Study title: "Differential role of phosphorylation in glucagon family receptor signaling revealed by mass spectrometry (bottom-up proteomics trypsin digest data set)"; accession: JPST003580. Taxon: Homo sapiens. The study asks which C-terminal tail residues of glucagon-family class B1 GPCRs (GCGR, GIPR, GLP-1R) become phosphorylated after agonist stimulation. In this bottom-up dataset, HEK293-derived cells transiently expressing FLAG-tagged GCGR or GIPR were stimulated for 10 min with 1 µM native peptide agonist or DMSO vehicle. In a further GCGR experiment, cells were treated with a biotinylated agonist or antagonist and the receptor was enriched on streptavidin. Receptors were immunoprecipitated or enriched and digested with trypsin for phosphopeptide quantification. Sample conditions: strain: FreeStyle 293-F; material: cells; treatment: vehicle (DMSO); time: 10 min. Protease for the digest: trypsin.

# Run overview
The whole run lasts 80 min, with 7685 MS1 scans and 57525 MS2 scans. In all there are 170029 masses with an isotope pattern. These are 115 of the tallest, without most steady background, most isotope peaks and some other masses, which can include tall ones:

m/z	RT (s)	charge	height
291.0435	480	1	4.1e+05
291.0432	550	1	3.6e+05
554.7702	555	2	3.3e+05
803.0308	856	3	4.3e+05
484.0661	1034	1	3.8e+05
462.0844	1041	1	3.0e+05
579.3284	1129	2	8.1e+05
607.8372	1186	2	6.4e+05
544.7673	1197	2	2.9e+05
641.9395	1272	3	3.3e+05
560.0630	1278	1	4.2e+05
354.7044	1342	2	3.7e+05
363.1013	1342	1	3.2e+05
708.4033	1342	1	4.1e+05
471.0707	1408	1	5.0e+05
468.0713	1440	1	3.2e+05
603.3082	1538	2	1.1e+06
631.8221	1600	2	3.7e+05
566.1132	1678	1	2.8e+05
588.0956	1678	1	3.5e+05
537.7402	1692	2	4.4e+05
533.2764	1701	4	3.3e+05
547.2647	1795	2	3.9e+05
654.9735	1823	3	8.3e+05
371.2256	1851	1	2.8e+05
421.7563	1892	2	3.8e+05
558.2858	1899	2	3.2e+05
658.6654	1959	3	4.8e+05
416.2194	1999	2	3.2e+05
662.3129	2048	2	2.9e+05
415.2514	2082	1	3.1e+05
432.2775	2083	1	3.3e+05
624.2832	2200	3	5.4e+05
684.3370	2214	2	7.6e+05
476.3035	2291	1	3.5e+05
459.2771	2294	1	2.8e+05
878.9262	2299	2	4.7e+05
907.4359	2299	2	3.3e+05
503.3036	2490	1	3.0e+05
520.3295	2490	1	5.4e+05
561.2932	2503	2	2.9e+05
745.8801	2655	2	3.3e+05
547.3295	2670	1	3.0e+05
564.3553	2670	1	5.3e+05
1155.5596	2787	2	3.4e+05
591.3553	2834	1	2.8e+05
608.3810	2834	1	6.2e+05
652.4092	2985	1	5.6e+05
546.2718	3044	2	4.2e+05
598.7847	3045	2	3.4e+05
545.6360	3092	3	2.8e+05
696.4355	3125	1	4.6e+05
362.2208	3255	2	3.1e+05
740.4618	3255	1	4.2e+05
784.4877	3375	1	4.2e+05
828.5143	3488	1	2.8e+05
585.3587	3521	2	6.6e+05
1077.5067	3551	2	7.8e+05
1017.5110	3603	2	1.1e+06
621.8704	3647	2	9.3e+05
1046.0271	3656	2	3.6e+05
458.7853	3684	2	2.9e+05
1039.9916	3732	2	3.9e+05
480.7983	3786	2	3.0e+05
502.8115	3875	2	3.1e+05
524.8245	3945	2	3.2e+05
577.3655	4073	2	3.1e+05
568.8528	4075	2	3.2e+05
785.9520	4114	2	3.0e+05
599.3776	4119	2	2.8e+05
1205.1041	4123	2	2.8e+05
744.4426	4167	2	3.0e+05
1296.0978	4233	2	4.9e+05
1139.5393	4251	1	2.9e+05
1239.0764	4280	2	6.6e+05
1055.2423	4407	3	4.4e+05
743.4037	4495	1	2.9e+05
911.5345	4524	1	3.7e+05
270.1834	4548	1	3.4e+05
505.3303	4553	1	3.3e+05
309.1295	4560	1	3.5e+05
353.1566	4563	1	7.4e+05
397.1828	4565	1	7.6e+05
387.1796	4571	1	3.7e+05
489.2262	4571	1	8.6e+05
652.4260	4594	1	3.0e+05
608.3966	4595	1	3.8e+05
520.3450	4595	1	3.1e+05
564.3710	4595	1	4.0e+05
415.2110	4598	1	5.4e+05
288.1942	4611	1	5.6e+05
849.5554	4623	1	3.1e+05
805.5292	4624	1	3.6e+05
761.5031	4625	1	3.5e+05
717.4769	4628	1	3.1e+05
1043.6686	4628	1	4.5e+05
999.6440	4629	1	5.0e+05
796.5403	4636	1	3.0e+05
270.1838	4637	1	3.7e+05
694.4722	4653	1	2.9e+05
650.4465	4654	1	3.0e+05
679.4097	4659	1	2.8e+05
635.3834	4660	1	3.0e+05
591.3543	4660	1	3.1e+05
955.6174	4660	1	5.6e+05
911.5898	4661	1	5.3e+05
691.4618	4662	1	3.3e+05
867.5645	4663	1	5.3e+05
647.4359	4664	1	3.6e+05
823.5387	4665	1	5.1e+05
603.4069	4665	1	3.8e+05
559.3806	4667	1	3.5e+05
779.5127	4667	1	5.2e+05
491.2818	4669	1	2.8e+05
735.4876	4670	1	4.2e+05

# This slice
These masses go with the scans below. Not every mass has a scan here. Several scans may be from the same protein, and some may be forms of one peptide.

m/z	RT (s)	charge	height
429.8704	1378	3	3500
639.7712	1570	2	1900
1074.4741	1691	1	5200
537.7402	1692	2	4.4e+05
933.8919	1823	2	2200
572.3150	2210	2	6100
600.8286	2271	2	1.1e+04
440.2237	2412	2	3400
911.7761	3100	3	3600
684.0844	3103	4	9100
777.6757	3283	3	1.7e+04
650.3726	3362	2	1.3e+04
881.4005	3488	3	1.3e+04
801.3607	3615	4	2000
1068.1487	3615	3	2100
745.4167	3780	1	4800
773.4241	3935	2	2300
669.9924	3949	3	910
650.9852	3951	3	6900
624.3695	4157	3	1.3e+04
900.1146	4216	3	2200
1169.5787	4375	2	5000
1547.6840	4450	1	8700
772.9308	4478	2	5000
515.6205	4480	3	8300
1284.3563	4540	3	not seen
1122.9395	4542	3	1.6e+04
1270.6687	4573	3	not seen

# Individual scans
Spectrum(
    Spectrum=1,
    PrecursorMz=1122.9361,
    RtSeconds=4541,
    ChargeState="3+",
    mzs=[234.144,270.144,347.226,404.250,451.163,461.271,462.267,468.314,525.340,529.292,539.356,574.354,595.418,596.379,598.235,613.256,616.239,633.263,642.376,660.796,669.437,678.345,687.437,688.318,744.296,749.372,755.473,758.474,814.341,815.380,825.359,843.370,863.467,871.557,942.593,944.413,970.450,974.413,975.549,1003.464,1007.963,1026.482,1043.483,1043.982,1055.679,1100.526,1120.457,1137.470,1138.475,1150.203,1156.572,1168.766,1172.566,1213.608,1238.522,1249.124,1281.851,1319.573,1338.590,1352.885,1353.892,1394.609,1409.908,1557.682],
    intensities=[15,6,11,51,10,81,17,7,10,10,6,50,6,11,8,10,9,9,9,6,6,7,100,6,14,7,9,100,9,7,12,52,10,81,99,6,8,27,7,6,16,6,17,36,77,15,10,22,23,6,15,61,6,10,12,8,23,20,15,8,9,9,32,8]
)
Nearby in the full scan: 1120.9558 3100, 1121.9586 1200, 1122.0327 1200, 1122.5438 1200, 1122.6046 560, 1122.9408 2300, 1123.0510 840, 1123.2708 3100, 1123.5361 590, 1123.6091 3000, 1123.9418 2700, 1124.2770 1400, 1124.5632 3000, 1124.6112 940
Shortlist:
1. MYSSFQVMYTVGYSLSLGALLLALAILGGLSK	0.99
Peak identities:
ion	m/z
y2	234.14
y3	347.23
y4	404.25
b4-H2O	451.16
y5	461.27
y6	574.35
b5-H2O	598.24
b5	616.24
y7	687.44
b6	744.30
y8	758.47
b7-H2O	825.36
b7	843.37
y9	871.56
y10	942.59
b8	974.41
y11	1055.68
b9-NH3	1120.46
b9	1137.47
b9+i	1138.48
y12	1168.77
b10	1238.52
y13	1281.85
b11-H2O	1319.57
y14	1352.89
y14+i	1353.89
b12	1394.61
y15	1409.91
b13	1557.68

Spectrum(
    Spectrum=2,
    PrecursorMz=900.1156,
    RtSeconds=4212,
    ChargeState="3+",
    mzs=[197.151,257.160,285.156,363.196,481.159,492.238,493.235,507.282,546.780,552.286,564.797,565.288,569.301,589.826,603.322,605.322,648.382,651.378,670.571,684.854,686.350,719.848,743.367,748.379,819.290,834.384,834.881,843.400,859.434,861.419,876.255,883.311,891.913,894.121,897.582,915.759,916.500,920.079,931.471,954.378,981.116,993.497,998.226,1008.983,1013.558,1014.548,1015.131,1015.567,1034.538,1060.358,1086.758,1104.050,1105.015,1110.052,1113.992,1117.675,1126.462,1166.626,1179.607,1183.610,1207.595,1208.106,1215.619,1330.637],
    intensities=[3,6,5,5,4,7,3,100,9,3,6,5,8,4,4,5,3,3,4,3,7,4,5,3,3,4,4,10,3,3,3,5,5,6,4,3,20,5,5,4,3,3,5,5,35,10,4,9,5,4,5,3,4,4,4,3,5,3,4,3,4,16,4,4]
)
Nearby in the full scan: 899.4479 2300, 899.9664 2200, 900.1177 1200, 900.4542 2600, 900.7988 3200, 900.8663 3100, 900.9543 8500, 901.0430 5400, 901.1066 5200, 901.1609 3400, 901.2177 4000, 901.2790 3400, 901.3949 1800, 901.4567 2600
Shortlist:
1. [+57.0215]-NLGQVLLHC[+57.0215]LYDSDPPTLLETSR	0.70
Peak identities:
ion	m/z
a2	257.16
b2	285.16
y3	363.20
y4	492.24
y9^2	507.28
b9^2	546.78
y10^2	564.80
b5	569.30
b10^2	603.32
y5	605.32
b11^2	684.85
b14-H2O^2	834.38
b14-NH3^2	834.88
b14^2	843.40
b15^2	891.91
p-H2O^3	894.12
y8	916.50
y17^2	1008.98
y9	1013.56
b19^2	1104.05
y21^2	1207.60
y11	1215.62
y12	1330.64

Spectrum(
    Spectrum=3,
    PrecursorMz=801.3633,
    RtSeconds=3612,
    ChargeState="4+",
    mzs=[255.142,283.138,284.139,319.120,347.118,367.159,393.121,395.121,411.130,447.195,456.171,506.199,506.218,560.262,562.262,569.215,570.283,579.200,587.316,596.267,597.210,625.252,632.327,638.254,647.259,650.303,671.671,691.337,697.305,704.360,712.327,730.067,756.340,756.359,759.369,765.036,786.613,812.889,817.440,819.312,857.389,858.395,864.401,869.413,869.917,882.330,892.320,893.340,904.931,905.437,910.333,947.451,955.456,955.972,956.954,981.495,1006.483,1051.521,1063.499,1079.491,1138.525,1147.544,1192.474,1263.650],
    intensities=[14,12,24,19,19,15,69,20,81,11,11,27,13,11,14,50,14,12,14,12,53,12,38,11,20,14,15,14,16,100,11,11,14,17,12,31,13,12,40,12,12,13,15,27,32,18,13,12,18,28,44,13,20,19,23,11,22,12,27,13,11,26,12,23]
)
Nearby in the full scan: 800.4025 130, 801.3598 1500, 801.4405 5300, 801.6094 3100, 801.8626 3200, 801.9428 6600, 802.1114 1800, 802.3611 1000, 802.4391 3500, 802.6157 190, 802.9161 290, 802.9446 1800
Shortlist:
1. YSC[+57.0215]WPDTPANTTANISC[+57.0215]PWYLPWHHK	0.90
Peak identities:
ion	m/z
internal PAN	283.14
internal WP	284.14
internal C[+57.0215]W-CO	319.12
internal C[+57.0215]W	347.12
b3-H2O	393.12
b3	411.13
a4	569.22
b4-H2O	579.20
internal PDTPAN	596.27
b4	597.21
y9^2	632.33
y5	704.36
y10^2	712.33
y19^3	765.04
y6	817.44
y13^2	869.41
y13^2+i	869.92
b7-H2O	892.32
y14^2	904.93
y14^2+i	905.44
b7	910.33
y15^2	955.46
y19-NH3^2	1138.53
b10	1192.47
y9	1263.65

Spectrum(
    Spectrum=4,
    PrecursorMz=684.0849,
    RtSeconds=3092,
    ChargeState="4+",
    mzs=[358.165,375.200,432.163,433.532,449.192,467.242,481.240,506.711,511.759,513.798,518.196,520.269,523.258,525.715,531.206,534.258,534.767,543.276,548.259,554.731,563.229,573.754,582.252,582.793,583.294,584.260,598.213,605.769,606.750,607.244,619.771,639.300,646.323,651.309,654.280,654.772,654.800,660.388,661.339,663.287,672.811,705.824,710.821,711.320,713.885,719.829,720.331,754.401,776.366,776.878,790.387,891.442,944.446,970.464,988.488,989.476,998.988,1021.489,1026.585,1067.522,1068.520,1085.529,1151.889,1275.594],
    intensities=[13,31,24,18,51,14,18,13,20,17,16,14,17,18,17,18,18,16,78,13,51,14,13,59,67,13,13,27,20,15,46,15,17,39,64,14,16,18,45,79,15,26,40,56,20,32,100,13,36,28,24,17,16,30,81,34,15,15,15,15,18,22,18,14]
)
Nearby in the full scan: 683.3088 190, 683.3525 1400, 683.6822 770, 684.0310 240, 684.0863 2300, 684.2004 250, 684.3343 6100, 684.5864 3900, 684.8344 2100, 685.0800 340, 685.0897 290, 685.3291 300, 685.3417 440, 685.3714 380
Shortlist:
1. LYGDQC[+57.0215]HHNLSLLPPPTELVC[+57.0215]NR	0.99
Peak identities:
ion	m/z
y3-NH3	432.16
y3	449.19
y9^2	543.28
y4	548.26
b9^2	563.23
y10-H2O^2	582.79
y10-H2O^2+i	583.29
b10^2	619.77
b11-H2O^2	654.28
b11-NH3^2	654.77
y5	661.34
b11^2	663.29
b12-H2O^2	710.82
b12-NH3^2	711.32
b12^2	719.83
b13^2	776.37
y6	790.39
y7	891.44
y8	988.49
y9-H2O	1067.52
y9-NH3	1068.52
y9	1085.53

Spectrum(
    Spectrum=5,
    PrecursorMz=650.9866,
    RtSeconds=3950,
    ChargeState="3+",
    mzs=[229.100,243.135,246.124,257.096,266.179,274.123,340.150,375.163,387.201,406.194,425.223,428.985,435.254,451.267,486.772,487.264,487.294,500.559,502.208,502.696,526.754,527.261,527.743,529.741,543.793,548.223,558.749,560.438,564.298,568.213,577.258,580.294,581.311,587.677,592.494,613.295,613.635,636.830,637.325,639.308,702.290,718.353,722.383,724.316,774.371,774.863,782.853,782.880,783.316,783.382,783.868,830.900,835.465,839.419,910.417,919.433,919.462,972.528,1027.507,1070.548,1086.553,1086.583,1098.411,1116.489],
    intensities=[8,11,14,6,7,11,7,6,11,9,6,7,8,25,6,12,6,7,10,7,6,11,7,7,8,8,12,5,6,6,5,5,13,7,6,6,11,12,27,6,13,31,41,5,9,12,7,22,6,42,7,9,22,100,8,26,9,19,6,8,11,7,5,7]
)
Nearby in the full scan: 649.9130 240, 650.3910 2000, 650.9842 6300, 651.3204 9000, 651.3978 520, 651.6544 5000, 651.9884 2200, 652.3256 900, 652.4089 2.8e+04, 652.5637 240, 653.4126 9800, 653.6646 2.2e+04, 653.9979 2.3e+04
Shortlist:
1. IC[+57.0215]LEYWNHLAAELYR	0.99
Peak identities:
ion	m/z
internal LE	243.14
a2	246.12
b2	274.12
b3	387.20
internal LEY	406.19
y3	451.27
y8^2	486.77
y9^2	543.79
b8^2	558.75
y14^3	613.30
y14^3+i	613.64
y10^2	636.83
y11^2	718.35
y6	722.38
y12-NH3^2	774.37
y12^2	782.88
y13-NH3^2	830.90
y7	835.47
y13^2	839.42
y14-H2O^2	910.42
y14^2	919.43
y8	972.53
y9	1086.58
b8	1116.49

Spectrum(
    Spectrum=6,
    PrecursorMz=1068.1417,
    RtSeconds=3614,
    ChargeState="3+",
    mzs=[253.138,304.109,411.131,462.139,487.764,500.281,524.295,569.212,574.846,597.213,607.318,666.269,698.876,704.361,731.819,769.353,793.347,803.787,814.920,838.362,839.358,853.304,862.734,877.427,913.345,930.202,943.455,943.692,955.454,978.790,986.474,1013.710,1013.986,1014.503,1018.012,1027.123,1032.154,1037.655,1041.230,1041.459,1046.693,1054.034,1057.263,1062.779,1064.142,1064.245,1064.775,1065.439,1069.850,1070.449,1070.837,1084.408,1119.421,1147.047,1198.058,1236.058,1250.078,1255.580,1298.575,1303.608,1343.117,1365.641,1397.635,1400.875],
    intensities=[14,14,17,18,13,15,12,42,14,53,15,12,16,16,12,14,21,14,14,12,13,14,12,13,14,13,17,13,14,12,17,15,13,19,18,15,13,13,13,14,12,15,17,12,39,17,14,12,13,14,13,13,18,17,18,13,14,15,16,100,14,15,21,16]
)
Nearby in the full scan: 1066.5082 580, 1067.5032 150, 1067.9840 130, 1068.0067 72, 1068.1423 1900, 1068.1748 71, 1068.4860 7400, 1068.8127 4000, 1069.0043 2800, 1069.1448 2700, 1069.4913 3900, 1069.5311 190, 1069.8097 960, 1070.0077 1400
The same neutral mass as scan 3, at another charge and at about the same time. Recurring here: scan 3's b3, b4, y5 and y15^2.
Shortlist:
1. YSC[+57.0215]WPDTPANTTANISC[+57.0215]PWYLPWHHK	0.60
Peak identities:
ion	m/z
b3	411.13
a4	569.21
b4	597.21
y5	704.36
y15^2	955.45
y19^2	1147.05
y22^2	1303.61

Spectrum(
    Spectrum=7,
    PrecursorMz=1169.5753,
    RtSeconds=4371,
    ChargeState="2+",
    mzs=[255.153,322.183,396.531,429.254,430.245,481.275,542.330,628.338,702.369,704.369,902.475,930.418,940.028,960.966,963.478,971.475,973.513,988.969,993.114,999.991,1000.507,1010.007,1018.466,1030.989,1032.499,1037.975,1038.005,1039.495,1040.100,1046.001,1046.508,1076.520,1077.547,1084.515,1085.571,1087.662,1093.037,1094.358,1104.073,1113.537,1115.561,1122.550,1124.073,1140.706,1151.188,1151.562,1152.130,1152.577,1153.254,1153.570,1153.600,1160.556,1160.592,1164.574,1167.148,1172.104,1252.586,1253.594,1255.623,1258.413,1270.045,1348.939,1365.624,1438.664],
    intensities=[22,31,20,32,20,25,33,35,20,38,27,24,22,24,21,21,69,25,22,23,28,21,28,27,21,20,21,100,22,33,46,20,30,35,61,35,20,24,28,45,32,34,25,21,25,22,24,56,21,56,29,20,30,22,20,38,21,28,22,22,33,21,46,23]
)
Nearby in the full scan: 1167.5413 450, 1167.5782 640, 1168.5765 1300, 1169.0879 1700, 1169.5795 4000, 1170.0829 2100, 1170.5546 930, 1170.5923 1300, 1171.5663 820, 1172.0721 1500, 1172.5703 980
Shortlist:
1. IFPALC[+57.0215]TVAGTIFSC[+57.0215]TNYFR	0.90
Peak identities:
ion	m/z
y2	322.18
b4	429.25
b5	542.33
b6	702.37
b8	902.48
b9	973.51
y18-NH3^2	1030.99
y18^2	1039.50
p-H2O^2	1160.56
y11	1365.62

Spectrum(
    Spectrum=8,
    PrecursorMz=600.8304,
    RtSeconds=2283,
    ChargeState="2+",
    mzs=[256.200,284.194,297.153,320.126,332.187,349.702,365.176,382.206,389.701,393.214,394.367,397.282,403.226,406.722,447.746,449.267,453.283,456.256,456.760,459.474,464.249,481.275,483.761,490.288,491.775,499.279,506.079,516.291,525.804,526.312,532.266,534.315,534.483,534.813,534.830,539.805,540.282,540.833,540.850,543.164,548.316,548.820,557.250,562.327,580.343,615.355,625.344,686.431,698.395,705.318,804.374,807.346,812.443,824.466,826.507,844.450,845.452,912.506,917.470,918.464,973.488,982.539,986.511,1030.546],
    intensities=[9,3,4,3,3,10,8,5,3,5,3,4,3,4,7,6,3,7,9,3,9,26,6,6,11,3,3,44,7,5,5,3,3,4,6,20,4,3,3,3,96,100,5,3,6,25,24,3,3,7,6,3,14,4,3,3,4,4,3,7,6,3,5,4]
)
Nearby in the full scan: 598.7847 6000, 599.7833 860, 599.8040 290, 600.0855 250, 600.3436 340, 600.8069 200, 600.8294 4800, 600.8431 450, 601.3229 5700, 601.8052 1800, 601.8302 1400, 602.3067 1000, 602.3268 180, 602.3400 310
Shortlist:
1. [+57.0215]-LLIVQDASER	0.35
Peak identities:
ion	m/z
a2	256.20
b2	284.19
b3	397.28
y6	705.32
y7	804.37
y8	917.47
y9	1030.55

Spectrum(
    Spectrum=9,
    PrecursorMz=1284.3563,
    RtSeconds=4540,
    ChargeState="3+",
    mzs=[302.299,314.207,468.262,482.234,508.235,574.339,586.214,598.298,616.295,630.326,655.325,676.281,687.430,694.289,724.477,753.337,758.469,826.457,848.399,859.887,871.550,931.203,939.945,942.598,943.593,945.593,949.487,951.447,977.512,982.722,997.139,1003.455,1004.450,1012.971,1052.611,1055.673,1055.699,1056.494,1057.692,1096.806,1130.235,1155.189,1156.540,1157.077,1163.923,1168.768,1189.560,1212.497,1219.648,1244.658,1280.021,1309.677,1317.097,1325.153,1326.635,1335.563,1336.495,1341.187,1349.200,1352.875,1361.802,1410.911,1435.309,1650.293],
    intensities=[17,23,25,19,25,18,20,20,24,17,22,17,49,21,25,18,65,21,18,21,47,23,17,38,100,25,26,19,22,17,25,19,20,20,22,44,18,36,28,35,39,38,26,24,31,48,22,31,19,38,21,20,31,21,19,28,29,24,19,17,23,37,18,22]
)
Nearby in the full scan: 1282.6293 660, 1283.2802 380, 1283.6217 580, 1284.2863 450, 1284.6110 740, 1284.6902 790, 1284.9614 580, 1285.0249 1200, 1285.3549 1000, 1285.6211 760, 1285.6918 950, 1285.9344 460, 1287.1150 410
Shortlist:
1. [+57.0215]-EVAKMYSSFQVMYTVGYSLSLGALLLALAILGGLSK	0.30
Peak identities:
ion	m/z
internal LSL	314.21
y6	574.34
b5-H2O	598.30
b5	616.30
b11-H2O^2	655.33
y7	687.43
y8	758.47
b7-H2O	848.40
y9	871.55
b16^2	939.95
y10	942.60
b17-NH3^2	1012.97
y11	1055.67
b18-NH3^2	1056.49
b20-NH3^2	1156.54
y12	1168.77
y14	1352.88

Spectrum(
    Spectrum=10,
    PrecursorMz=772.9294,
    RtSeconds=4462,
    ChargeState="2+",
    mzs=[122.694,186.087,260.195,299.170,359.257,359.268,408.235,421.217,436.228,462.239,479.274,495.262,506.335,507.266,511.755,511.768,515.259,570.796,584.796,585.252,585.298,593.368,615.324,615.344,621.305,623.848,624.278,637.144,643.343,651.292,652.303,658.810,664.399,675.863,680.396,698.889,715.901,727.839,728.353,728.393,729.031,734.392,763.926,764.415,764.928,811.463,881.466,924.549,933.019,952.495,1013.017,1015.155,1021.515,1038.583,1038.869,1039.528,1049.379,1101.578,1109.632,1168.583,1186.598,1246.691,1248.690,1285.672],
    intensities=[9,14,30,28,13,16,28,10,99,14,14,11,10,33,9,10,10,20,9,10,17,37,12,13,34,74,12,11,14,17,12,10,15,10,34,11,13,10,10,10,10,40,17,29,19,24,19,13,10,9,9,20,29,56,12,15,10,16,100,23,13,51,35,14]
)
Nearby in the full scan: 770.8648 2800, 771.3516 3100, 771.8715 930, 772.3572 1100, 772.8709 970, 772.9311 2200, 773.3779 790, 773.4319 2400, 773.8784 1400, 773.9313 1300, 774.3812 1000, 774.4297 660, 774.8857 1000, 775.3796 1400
Shortlist:
1. NAIHANLFASFVLK	0.99
Peak identities:
ion	m/z
b2	186.09
y2	260.20
b3	299.17
y3	359.27
a4	408.24
b4	436.23
a5	479.27
y4	506.34
b5	507.27
b10-NH3^2	511.76
b11-H2O^2	584.80
b11-NH3^2	585.30
y5	593.37
y11-NH3^2	615.34
b6	621.31
y11^2	623.85
b12^2	643.34
y6	664.40
y12^2	680.40
y13^2	715.90
b7	734.39
p-H2O^2	763.93
p-NH3^2	764.42
y7	811.46
b8	881.47
y8	924.55
b9	952.50
b10-H2O	1021.52
y9	1038.58
b10	1039.53
y10	1109.63
b11-H2O	1168.58
b11	1186.60
y11	1246.69
b12	1285.67

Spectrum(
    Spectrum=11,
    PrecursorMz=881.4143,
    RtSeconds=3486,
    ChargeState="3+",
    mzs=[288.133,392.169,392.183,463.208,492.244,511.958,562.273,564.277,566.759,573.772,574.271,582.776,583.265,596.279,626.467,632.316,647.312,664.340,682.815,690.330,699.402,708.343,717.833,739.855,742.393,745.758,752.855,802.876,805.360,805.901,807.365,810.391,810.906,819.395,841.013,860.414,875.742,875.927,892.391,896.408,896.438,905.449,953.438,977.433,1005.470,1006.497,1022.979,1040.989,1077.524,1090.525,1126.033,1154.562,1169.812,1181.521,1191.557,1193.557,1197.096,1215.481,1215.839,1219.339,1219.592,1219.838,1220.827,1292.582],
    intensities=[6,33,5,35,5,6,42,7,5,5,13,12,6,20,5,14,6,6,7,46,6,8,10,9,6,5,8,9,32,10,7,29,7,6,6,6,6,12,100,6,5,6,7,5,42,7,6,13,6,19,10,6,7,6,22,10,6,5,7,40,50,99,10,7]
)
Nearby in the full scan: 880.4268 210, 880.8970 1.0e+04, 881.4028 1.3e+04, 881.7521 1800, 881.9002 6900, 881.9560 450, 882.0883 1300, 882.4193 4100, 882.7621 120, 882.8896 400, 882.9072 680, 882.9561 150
Shortlist:
1. [+57.0215]-YSQKIGDDLSVSTWLSDGAVAGC[+57.0215]R	0.45
Peak identities:
ion	m/z
internal TW	288.13
y3	392.17
y4	463.21
y5	562.27
b4	564.28
b10-H2O^2	573.77
b10-NH3^2	574.27
b10^2	582.78
y11^2	596.28
b11^2	632.32
y7	690.33
b13-NH3^2	717.83
y14^2	739.86
y8	805.36
b14-H2O^2	810.39
b14^2	819.40
p-NH3^3	875.74
b15^2	875.93
y9	892.39
y10	1005.47
b19^2	1040.99
b9	1077.52
b20^2	1090.53
b21^2	1126.03
b22^2	1154.56
y11	1191.56
y12	1292.58

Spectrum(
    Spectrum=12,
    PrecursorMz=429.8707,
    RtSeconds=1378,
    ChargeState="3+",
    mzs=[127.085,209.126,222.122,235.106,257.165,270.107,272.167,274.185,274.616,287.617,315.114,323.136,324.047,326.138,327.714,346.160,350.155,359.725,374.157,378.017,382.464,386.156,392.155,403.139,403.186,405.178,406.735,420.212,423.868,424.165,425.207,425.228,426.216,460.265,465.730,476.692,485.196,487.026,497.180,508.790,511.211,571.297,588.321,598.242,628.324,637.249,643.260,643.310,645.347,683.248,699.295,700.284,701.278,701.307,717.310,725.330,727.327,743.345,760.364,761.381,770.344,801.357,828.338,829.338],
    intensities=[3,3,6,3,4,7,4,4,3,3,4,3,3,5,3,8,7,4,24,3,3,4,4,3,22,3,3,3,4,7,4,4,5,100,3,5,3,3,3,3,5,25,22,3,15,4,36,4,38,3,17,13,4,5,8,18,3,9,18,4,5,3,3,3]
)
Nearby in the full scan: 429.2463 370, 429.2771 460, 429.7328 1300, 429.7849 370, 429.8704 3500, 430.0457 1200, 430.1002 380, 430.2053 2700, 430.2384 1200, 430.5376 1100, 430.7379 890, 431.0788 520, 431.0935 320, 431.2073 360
Shortlist:
1. [+57.0215]-RC[+57.0215]GPDGQWVR	0.70
Peak identities:
ion	m/z
y3-NH3^2	222.12
y2-NH3	257.17
internal GPD	270.11
y2	274.19
a2	346.16
b2	374.16
a3	403.19
y7-H2O^2	420.21
p-H2O^3	423.87
y3	460.27
b4-NH3	511.21
y4-NH3	571.30
y4	588.32
y5-NH3	628.32
b5	643.26
y5	645.35
b6-NH3	683.25
b6	700.28
y6-NH3	743.35
y6	760.36
b7	828.34
b7+i	829.34

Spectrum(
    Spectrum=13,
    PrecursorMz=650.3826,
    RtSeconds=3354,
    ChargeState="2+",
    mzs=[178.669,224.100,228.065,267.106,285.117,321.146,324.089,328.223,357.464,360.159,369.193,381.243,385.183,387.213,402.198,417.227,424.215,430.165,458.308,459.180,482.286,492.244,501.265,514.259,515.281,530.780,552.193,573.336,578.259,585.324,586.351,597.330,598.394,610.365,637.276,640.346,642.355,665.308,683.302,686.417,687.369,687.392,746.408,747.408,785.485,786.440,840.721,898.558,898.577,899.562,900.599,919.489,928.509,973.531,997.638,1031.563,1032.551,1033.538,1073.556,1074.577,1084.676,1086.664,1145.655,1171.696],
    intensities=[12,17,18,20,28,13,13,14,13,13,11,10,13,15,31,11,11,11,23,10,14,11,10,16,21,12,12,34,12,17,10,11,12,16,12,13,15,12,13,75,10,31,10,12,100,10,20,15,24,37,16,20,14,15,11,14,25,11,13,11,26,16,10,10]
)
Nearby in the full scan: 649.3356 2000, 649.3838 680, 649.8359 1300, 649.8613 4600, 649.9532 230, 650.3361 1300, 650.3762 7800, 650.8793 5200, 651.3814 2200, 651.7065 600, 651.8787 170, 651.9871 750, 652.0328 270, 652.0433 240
Shortlist:
1. [+57.0215]-ASSVLVIDGLLR	0.85
Peak identities:
ion	m/z
b3-H2O	285.12
b4	402.20
y4	458.31
b5	515.28
y5	573.34
y11^2	586.35
y6	686.42
y7	785.49
y8	898.58
y9	997.64
y10	1084.68
y11	1171.70

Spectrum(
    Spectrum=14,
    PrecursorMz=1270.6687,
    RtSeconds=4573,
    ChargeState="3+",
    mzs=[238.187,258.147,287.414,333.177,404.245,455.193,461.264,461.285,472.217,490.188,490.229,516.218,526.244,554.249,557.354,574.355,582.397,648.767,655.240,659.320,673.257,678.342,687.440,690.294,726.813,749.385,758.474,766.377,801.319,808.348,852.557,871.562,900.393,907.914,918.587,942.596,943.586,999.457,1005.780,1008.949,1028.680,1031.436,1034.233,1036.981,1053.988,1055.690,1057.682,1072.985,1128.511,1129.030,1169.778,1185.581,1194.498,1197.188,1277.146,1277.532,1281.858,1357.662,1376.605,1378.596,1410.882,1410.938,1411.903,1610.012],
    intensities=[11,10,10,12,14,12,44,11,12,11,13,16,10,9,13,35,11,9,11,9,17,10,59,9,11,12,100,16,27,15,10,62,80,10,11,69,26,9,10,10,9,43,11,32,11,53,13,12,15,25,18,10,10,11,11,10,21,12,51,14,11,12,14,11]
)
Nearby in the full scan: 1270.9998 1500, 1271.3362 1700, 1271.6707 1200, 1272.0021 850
Relative to scan 1, this peptide measures about 443.20 Da heavier. Recurring here: that scan's y5, y6, y7, y8, y9, y10, y11 and y13.
Shortlist:
1. EVAKMYSSFQVM[+15.9949]YTVGYSLSLGALLLALAILGGLSK	0.50
2. EVAKM[+15.9949]YSSFQVMYTVGYSLSLGALLLALAILGGLSK	0.35
The peaks do not settle the modification site.
Peak identities (top candidate):
ion	m/z
y4	404.25
y5	461.26
y6	574.36
y7	687.44
y8	758.47
y9	871.56
y10	942.60
y11	1055.69
y24^2	1197.19
y13	1281.86
y17	1610.01

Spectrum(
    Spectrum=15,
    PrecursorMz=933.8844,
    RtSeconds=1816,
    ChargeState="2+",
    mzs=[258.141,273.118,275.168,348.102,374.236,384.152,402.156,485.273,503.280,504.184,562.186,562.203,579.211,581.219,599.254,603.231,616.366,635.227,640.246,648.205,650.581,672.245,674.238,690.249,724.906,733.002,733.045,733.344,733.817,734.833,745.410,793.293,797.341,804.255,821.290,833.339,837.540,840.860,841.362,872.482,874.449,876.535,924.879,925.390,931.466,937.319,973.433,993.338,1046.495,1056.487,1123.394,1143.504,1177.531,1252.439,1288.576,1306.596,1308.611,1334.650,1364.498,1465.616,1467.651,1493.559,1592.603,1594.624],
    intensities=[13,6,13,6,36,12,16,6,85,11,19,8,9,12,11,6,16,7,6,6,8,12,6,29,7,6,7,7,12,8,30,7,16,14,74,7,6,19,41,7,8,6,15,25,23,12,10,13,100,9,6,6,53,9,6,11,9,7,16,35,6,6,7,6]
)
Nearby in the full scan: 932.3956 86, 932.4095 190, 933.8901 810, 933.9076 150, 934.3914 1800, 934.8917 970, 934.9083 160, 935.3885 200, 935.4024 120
Shortlist:
1. DASQC[+57.0215]QMDGEEIEVQK	0.99
Peak identities:
ion	m/z
y2-NH3	258.14
y2	275.17
y3	374.24
b4-H2O	384.15
b4	402.16
y4-H2O	485.27
y4	503.28
internal SQC[+57.0215]Q	504.18
b5	562.19
y5	616.37
b6-H2O	672.25
b6	690.25
y6	745.41
a7	793.29
y13^2	797.34
b7-NH3	804.26
b7	821.29
y14^2	840.86
y7	874.45
p-H2O^2	924.88
p-NH3^2	925.39
y8	931.47
b9	993.34
y9	1046.50
y10	1177.53
y11-NH3	1288.58
b12	1364.50
y12	1465.62
b13	1493.56
b14	1592.60

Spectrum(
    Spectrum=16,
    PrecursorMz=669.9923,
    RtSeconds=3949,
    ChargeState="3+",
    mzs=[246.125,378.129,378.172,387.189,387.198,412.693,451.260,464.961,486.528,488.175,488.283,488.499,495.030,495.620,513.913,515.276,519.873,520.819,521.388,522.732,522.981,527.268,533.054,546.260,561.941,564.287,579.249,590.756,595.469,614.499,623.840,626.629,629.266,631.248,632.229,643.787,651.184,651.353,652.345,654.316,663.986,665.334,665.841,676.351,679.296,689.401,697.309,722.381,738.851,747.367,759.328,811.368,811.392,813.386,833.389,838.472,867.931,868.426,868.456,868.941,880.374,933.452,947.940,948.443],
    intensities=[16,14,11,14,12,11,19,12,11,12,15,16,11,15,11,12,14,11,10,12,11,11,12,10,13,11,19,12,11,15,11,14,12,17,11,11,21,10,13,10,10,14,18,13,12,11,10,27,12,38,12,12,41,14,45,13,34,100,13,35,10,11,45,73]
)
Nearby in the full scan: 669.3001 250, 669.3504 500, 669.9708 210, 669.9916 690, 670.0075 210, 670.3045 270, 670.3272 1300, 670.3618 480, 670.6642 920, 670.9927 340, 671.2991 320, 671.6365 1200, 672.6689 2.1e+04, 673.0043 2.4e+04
Compared with scan 5, the neutral mass is about 57.02 Da heavier. Shared peaks include scan 5's y3 and y6. Moved by the same mass, divided by the ion's charge: that scan's y8^2 to 515.28, y10^2 to 665.33, y12^2 to 811.39, y13^2 to 867.93, y14^2 to 947.94.
Shortlist:
1. IC[+57.0215]LEYWNH[+57.0215]LAAELYR	0.75
Peak identities:
ion	m/z
a2	246.13
y3	451.26
y8^2	515.28
y5	651.35
p-H2O^3	663.99
y10^2	665.33
y10^2+i	665.84
y6	722.38
y12^2	811.39
y13^2	867.93
y14^2	947.94
y14^2+i	948.44

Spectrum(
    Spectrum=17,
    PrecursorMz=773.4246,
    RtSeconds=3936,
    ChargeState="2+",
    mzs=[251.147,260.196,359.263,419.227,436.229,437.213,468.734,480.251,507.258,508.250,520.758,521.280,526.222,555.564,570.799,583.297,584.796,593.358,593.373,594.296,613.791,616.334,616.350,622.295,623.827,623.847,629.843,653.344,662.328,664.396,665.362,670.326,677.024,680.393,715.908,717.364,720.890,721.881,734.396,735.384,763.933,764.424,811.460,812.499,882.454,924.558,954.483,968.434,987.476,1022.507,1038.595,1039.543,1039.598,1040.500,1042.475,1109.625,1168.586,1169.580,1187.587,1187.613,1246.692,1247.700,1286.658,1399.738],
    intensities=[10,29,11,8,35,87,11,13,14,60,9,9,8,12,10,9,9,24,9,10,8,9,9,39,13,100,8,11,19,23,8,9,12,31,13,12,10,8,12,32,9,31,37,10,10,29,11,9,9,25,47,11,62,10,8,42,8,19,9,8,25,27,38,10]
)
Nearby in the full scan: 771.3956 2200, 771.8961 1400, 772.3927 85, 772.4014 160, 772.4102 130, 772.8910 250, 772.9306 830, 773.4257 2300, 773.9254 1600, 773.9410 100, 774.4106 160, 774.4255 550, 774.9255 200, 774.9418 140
Against scan 10, the neutral mass is about 0.99 Da heavier. Shared peaks include scan 10's y7, y8, y9, y10, y11, y11^2, y12^2 and y13^2. Moved by the same mass: that scan's b4 to 437.21, b5 to 508.25, b6 to 622.30, b7 to 735.38, b8 to 882.45.
Shortlist:
1. N[+0.9840]AIHANLFASFVLK	0.99
Peak identities:
ion	m/z
y2	260.20
y3	359.26
internal LFAS	419.23
internal IHAN	436.23
b4	437.21
b9-NH3^2	468.73
b5	508.25
b10^2	520.76
y5	593.37
b11^2	594.30
b6	622.30
y11^2	623.85
y6	664.40
y12^2	680.39
y13^2	715.91
b7-H2O	717.36
b7	735.38
p-H2O^2	764.42
y7	811.46
b8	882.45
y8	924.56
b10-H2O	1022.51
y9	1038.60
b10	1040.50
y10	1109.63
b11-H2O	1169.58
b11	1187.59
y11	1246.69
y11+i	1247.70
b12	1286.66
b13	1399.74

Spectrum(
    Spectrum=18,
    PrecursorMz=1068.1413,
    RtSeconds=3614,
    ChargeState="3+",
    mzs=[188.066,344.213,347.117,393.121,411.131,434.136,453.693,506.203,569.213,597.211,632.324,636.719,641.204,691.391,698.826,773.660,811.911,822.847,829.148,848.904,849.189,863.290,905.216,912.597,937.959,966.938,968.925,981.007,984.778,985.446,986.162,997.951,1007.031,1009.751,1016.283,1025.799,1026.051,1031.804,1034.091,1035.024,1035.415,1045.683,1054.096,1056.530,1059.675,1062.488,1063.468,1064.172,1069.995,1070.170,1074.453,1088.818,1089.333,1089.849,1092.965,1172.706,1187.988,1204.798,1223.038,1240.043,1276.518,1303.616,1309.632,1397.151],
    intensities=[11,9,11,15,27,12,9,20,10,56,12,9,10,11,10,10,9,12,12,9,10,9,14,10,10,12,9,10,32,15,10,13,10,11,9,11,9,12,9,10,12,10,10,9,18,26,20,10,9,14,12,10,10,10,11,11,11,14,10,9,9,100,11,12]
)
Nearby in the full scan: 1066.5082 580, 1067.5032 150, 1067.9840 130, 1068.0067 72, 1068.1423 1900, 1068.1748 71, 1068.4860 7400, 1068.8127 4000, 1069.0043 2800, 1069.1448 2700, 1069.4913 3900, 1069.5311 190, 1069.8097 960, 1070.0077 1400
The same neutral mass as scan 3, in a different charge state and at about the same time. Shared peaks include that scan's b3, b4 and y9^2.
Shortlist:
1. YSC[+57.0215]WPDTPANTTANISC[+57.0215]PWYLPWHHK	0.60
Peak identities:
ion	m/z
b3-H2O	393.12
b3	411.13
a4	569.21
b4	597.21
y9^2	632.32
y24^3	984.78
p-NH3^3	1062.49
b11-NH3	1276.52
y22^2	1303.62

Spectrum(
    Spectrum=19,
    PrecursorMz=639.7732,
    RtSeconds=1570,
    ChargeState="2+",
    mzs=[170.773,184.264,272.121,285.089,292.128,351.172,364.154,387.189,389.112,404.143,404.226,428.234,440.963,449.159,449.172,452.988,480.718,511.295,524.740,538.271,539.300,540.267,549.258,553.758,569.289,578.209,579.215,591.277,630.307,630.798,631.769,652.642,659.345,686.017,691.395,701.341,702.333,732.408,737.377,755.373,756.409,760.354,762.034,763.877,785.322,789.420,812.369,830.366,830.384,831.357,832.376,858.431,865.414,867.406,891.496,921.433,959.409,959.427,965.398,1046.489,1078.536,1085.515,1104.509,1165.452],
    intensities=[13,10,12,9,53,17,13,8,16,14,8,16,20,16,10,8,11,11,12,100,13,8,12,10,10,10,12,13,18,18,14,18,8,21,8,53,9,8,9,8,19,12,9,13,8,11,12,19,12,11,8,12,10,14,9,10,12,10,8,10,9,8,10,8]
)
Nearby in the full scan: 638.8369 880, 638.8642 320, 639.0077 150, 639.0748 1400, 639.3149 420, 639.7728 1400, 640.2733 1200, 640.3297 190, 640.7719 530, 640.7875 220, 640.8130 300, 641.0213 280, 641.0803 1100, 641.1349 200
Shortlist:
1. [+57.0215]-DFEEYPEHR	0.85
Peak identities:
ion	m/z
a2	292.13
y5^2	351.17
b3	449.17
y4	538.27
y8^2	553.76
b4	578.21
y5	701.34
y6-H2O	812.37
y6	830.38
y7	959.43

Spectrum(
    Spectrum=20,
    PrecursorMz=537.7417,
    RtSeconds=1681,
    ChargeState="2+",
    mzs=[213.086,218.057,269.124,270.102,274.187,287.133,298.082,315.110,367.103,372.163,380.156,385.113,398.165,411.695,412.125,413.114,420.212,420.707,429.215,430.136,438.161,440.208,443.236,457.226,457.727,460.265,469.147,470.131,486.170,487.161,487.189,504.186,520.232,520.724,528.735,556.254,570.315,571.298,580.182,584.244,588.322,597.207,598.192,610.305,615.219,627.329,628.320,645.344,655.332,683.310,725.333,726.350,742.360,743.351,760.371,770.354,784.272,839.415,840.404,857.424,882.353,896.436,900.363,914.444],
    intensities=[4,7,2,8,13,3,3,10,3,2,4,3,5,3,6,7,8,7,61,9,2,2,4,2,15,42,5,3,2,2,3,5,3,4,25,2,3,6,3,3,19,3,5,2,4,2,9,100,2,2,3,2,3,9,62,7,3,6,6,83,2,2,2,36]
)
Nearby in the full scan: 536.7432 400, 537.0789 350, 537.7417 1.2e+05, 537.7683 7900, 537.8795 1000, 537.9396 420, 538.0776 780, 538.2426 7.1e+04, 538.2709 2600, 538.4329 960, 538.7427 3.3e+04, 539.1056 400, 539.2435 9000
Shortlist:
1. C[+57.0215]GPDGQWVR	0.99
Peak identities:
ion	m/z
internal PD	213.09
b2	218.06
y2	274.19
b3	315.11
internal GQW	372.16
internal PDGQ	398.17
b4-H2O	412.13
y7-H2O^2	420.21
y7-NH3^2	420.71
y7^2	429.22
b4	430.14
y3-NH3	443.24
y8^2	457.73
y3	460.27
b5-H2O	469.15
b5	487.16
internal DGQW	487.19
p-H2O^2	528.74
y4-H2O	570.32
y4-NH3	571.30
internal PDGQW	584.24
y4	588.32
b6-H2O	597.21
b6-NH3	598.19
b6	615.22
y5-NH3	628.32
y5	645.34
internal PDGQWV	683.31
y6-H2O	742.36
y6-NH3	743.35
y6	760.37
b7-NH3	784.27
y7-H2O	839.42
y7-NH3	840.40
y7	857.42
b8-H2O	882.35
y8-H2O	896.44
b8	900.36
y8	914.44

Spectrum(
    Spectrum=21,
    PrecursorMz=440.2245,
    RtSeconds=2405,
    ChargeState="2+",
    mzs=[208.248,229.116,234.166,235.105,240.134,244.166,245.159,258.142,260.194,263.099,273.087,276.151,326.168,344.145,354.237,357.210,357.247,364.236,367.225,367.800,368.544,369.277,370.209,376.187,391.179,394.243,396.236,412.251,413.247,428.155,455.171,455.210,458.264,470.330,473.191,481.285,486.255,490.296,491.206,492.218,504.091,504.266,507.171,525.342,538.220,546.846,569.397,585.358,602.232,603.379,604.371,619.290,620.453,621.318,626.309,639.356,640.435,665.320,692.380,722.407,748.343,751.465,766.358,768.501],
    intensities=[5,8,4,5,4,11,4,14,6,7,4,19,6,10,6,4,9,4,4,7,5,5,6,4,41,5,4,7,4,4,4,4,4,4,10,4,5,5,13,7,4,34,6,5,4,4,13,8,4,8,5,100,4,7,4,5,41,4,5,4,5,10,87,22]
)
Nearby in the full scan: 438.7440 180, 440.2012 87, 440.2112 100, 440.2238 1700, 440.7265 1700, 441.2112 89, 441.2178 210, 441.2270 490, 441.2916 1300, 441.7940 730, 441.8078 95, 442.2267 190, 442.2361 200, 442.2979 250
Shortlist:
1. LFDLDEK	0.99
Peak identities:
ion	m/z
internal DL	229.12
internal FD-CO	235.11
y2-H2O	258.14
internal FD	263.10
y2	276.15
internal DLD	344.15
b3	376.19
y3	391.18
y4-H2O	486.26
y4	504.27
y5	619.29
y6-H2O	748.34
y6	766.36

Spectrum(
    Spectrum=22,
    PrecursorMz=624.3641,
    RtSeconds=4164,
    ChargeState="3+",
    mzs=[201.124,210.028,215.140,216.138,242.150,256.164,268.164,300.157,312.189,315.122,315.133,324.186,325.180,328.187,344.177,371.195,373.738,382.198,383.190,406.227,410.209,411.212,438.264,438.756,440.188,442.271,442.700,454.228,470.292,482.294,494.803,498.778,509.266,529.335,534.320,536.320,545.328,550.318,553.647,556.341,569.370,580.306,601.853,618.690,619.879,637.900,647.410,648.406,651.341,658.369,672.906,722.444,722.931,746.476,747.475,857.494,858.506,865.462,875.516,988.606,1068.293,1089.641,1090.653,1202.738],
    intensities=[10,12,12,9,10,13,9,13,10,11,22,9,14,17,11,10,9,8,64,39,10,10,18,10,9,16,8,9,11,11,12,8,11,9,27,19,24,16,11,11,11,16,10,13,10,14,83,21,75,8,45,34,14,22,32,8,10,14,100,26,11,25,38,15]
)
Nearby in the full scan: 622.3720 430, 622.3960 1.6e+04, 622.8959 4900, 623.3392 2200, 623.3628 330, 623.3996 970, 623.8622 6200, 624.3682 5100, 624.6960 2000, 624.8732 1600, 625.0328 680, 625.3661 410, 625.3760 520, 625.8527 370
Shortlist:
1. QADIVAALTLEVLKGTTK	0.99
Peak identities:
ion	m/z
internal LT	215.14
internal VAA	242.15
internal AAL	256.16
internal ADI	300.16
b3	315.13
internal DIV	328.19
y7^2	373.74
y4	406.23
b4-H2O	410.21
y8^2	438.26
y9^2	494.80
b5-H2O	509.27
y5	534.32
y10-H2O^2	536.32
y10^2	545.33
b6-H2O	580.31
p-NH3^3	618.69
y6	647.41
b7-H2O	651.34
y13^2	672.91
y14^2	722.44
y7	746.48
y8-H2O	857.49
y8-NH3	858.51
b9-H2O	865.46
y8	875.52
y9	988.61
y10	1089.64
y11	1202.74

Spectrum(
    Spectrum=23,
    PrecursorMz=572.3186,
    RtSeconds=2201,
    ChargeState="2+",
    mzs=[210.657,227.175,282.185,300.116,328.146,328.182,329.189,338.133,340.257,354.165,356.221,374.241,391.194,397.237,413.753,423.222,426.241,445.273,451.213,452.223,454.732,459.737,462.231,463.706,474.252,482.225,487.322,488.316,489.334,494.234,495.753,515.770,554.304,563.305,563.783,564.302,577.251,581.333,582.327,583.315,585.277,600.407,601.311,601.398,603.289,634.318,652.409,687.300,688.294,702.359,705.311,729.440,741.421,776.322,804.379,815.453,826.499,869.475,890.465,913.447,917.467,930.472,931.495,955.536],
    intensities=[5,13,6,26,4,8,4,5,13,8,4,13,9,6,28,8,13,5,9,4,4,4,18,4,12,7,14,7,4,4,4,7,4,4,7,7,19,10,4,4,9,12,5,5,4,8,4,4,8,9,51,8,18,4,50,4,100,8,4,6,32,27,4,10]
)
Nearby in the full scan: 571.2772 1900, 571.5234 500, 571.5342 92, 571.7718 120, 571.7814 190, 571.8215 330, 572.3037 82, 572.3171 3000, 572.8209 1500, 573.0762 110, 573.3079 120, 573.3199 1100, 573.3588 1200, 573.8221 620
Shortlist:
1. LLIVQDASER	0.99
Peak identities:
ion	m/z
b2	227.18
b3	340.26
y3	391.19
y4	462.23
y9^2	515.77
p-H2O^2	563.31
y5	577.25
y6-H2O	687.30
y6-NH3	688.29
y6	705.31
y7	804.38
y8	917.47

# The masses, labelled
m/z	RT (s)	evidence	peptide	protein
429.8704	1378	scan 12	[+57.0215]-RC[+57.0215]GPDGQWVR (uncertain)	GCGR, if the peptide is right
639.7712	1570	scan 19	[+57.0215]-DFEEYPEHR	XPO1
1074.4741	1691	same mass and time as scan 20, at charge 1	C[+57.0215]GPDGQWVR	GCGR
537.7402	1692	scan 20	C[+57.0215]GPDGQWVR	GCGR
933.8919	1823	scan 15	DASQC[+57.0215]QMDGEEIEVQK	GCGR
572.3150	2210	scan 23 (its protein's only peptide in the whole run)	LLIVQDASER	STARD3NL (rests on one peptide)
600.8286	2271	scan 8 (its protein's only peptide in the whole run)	[+57.0215]-LLIVQDASER (only a guess)	STARD3NL, if the peptide is right (rests on one peptide)
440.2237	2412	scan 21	LFDLDEK	SAAL1
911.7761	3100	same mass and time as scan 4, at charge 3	LYGDQC[+57.0215]HHNLSLLPPPTELVC[+57.0215]NR	GCGR
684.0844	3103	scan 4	LYGDQC[+57.0215]HHNLSLLPPPTELVC[+57.0215]NR	GCGR
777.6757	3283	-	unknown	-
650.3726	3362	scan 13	[+57.0215]-ASSVLVIDGLLR	GCGR
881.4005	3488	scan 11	[+57.0215]-YSQKIGDDLSVSTWLSDGAVAGC[+57.0215]R (only a guess)	GCGR, if the peptide is right
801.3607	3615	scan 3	YSC[+57.0215]WPDTPANTTANISC[+57.0215]PWYLPWHHK	GCGR
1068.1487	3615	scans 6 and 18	YSC[+57.0215]WPDTPANTTANISC[+57.0215]PWYLPWHHK (uncertain)	GCGR, if the peptide is right
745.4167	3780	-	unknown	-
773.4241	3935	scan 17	N[+0.9840]AIHANLFASFVLK	GCGR
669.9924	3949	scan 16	IC[+57.0215]LEYWNH[+57.0215]LAAELYR (uncertain)	XPO1, if the peptide is right
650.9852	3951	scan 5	IC[+57.0215]LEYWNHLAAELYR	XPO1
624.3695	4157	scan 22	QADIVAALTLEVLKGTTK	HAL
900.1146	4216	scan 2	[+57.0215]-NLGQVLLHC[+57.0215]LYDSDPPTLLETSR (uncertain)	SAAL1, if the peptide is right
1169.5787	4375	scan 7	IFPALC[+57.0215]TVAGTIFSC[+57.0215]TNYFR	CEPT1
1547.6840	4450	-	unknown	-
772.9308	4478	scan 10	NAIHANLFASFVLK	GCGR
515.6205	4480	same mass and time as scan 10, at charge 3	NAIHANLFASFVLK	GCGR
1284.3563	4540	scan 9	[+57.0215]-EVAKMYSSFQVMYTVGYSLSLGALLLALAILGGLSK (only a guess)	GCGR, if the peptide is right
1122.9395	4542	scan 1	MYSSFQVMYTVGYSLSLGALLLALAILGGLSK	GCGR
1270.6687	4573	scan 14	EVAKMYSSFQVM[+15.9949]YTVGYSLSLGALLLALAILGGLSK (site uncertain)	GCGR

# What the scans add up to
- Scans 1, 3, 4, 10, 13, 14, 15, 17 and 20: 8 peptides of Glucagon receptor (GCGR, P47871). These scans cover residues 38-60, 65-90, 100-108, 117-168 and 174-199 of its 477 residues. Scans 6, 9, 11, 12 and 18 may belong here too.
- Scans 5 and 19: 2 peptides of Exportin-1 (XPO1, O14980). These scans cover residues 368-382 and 837-845 of its 1071 residues. Scan 16 may belong here too.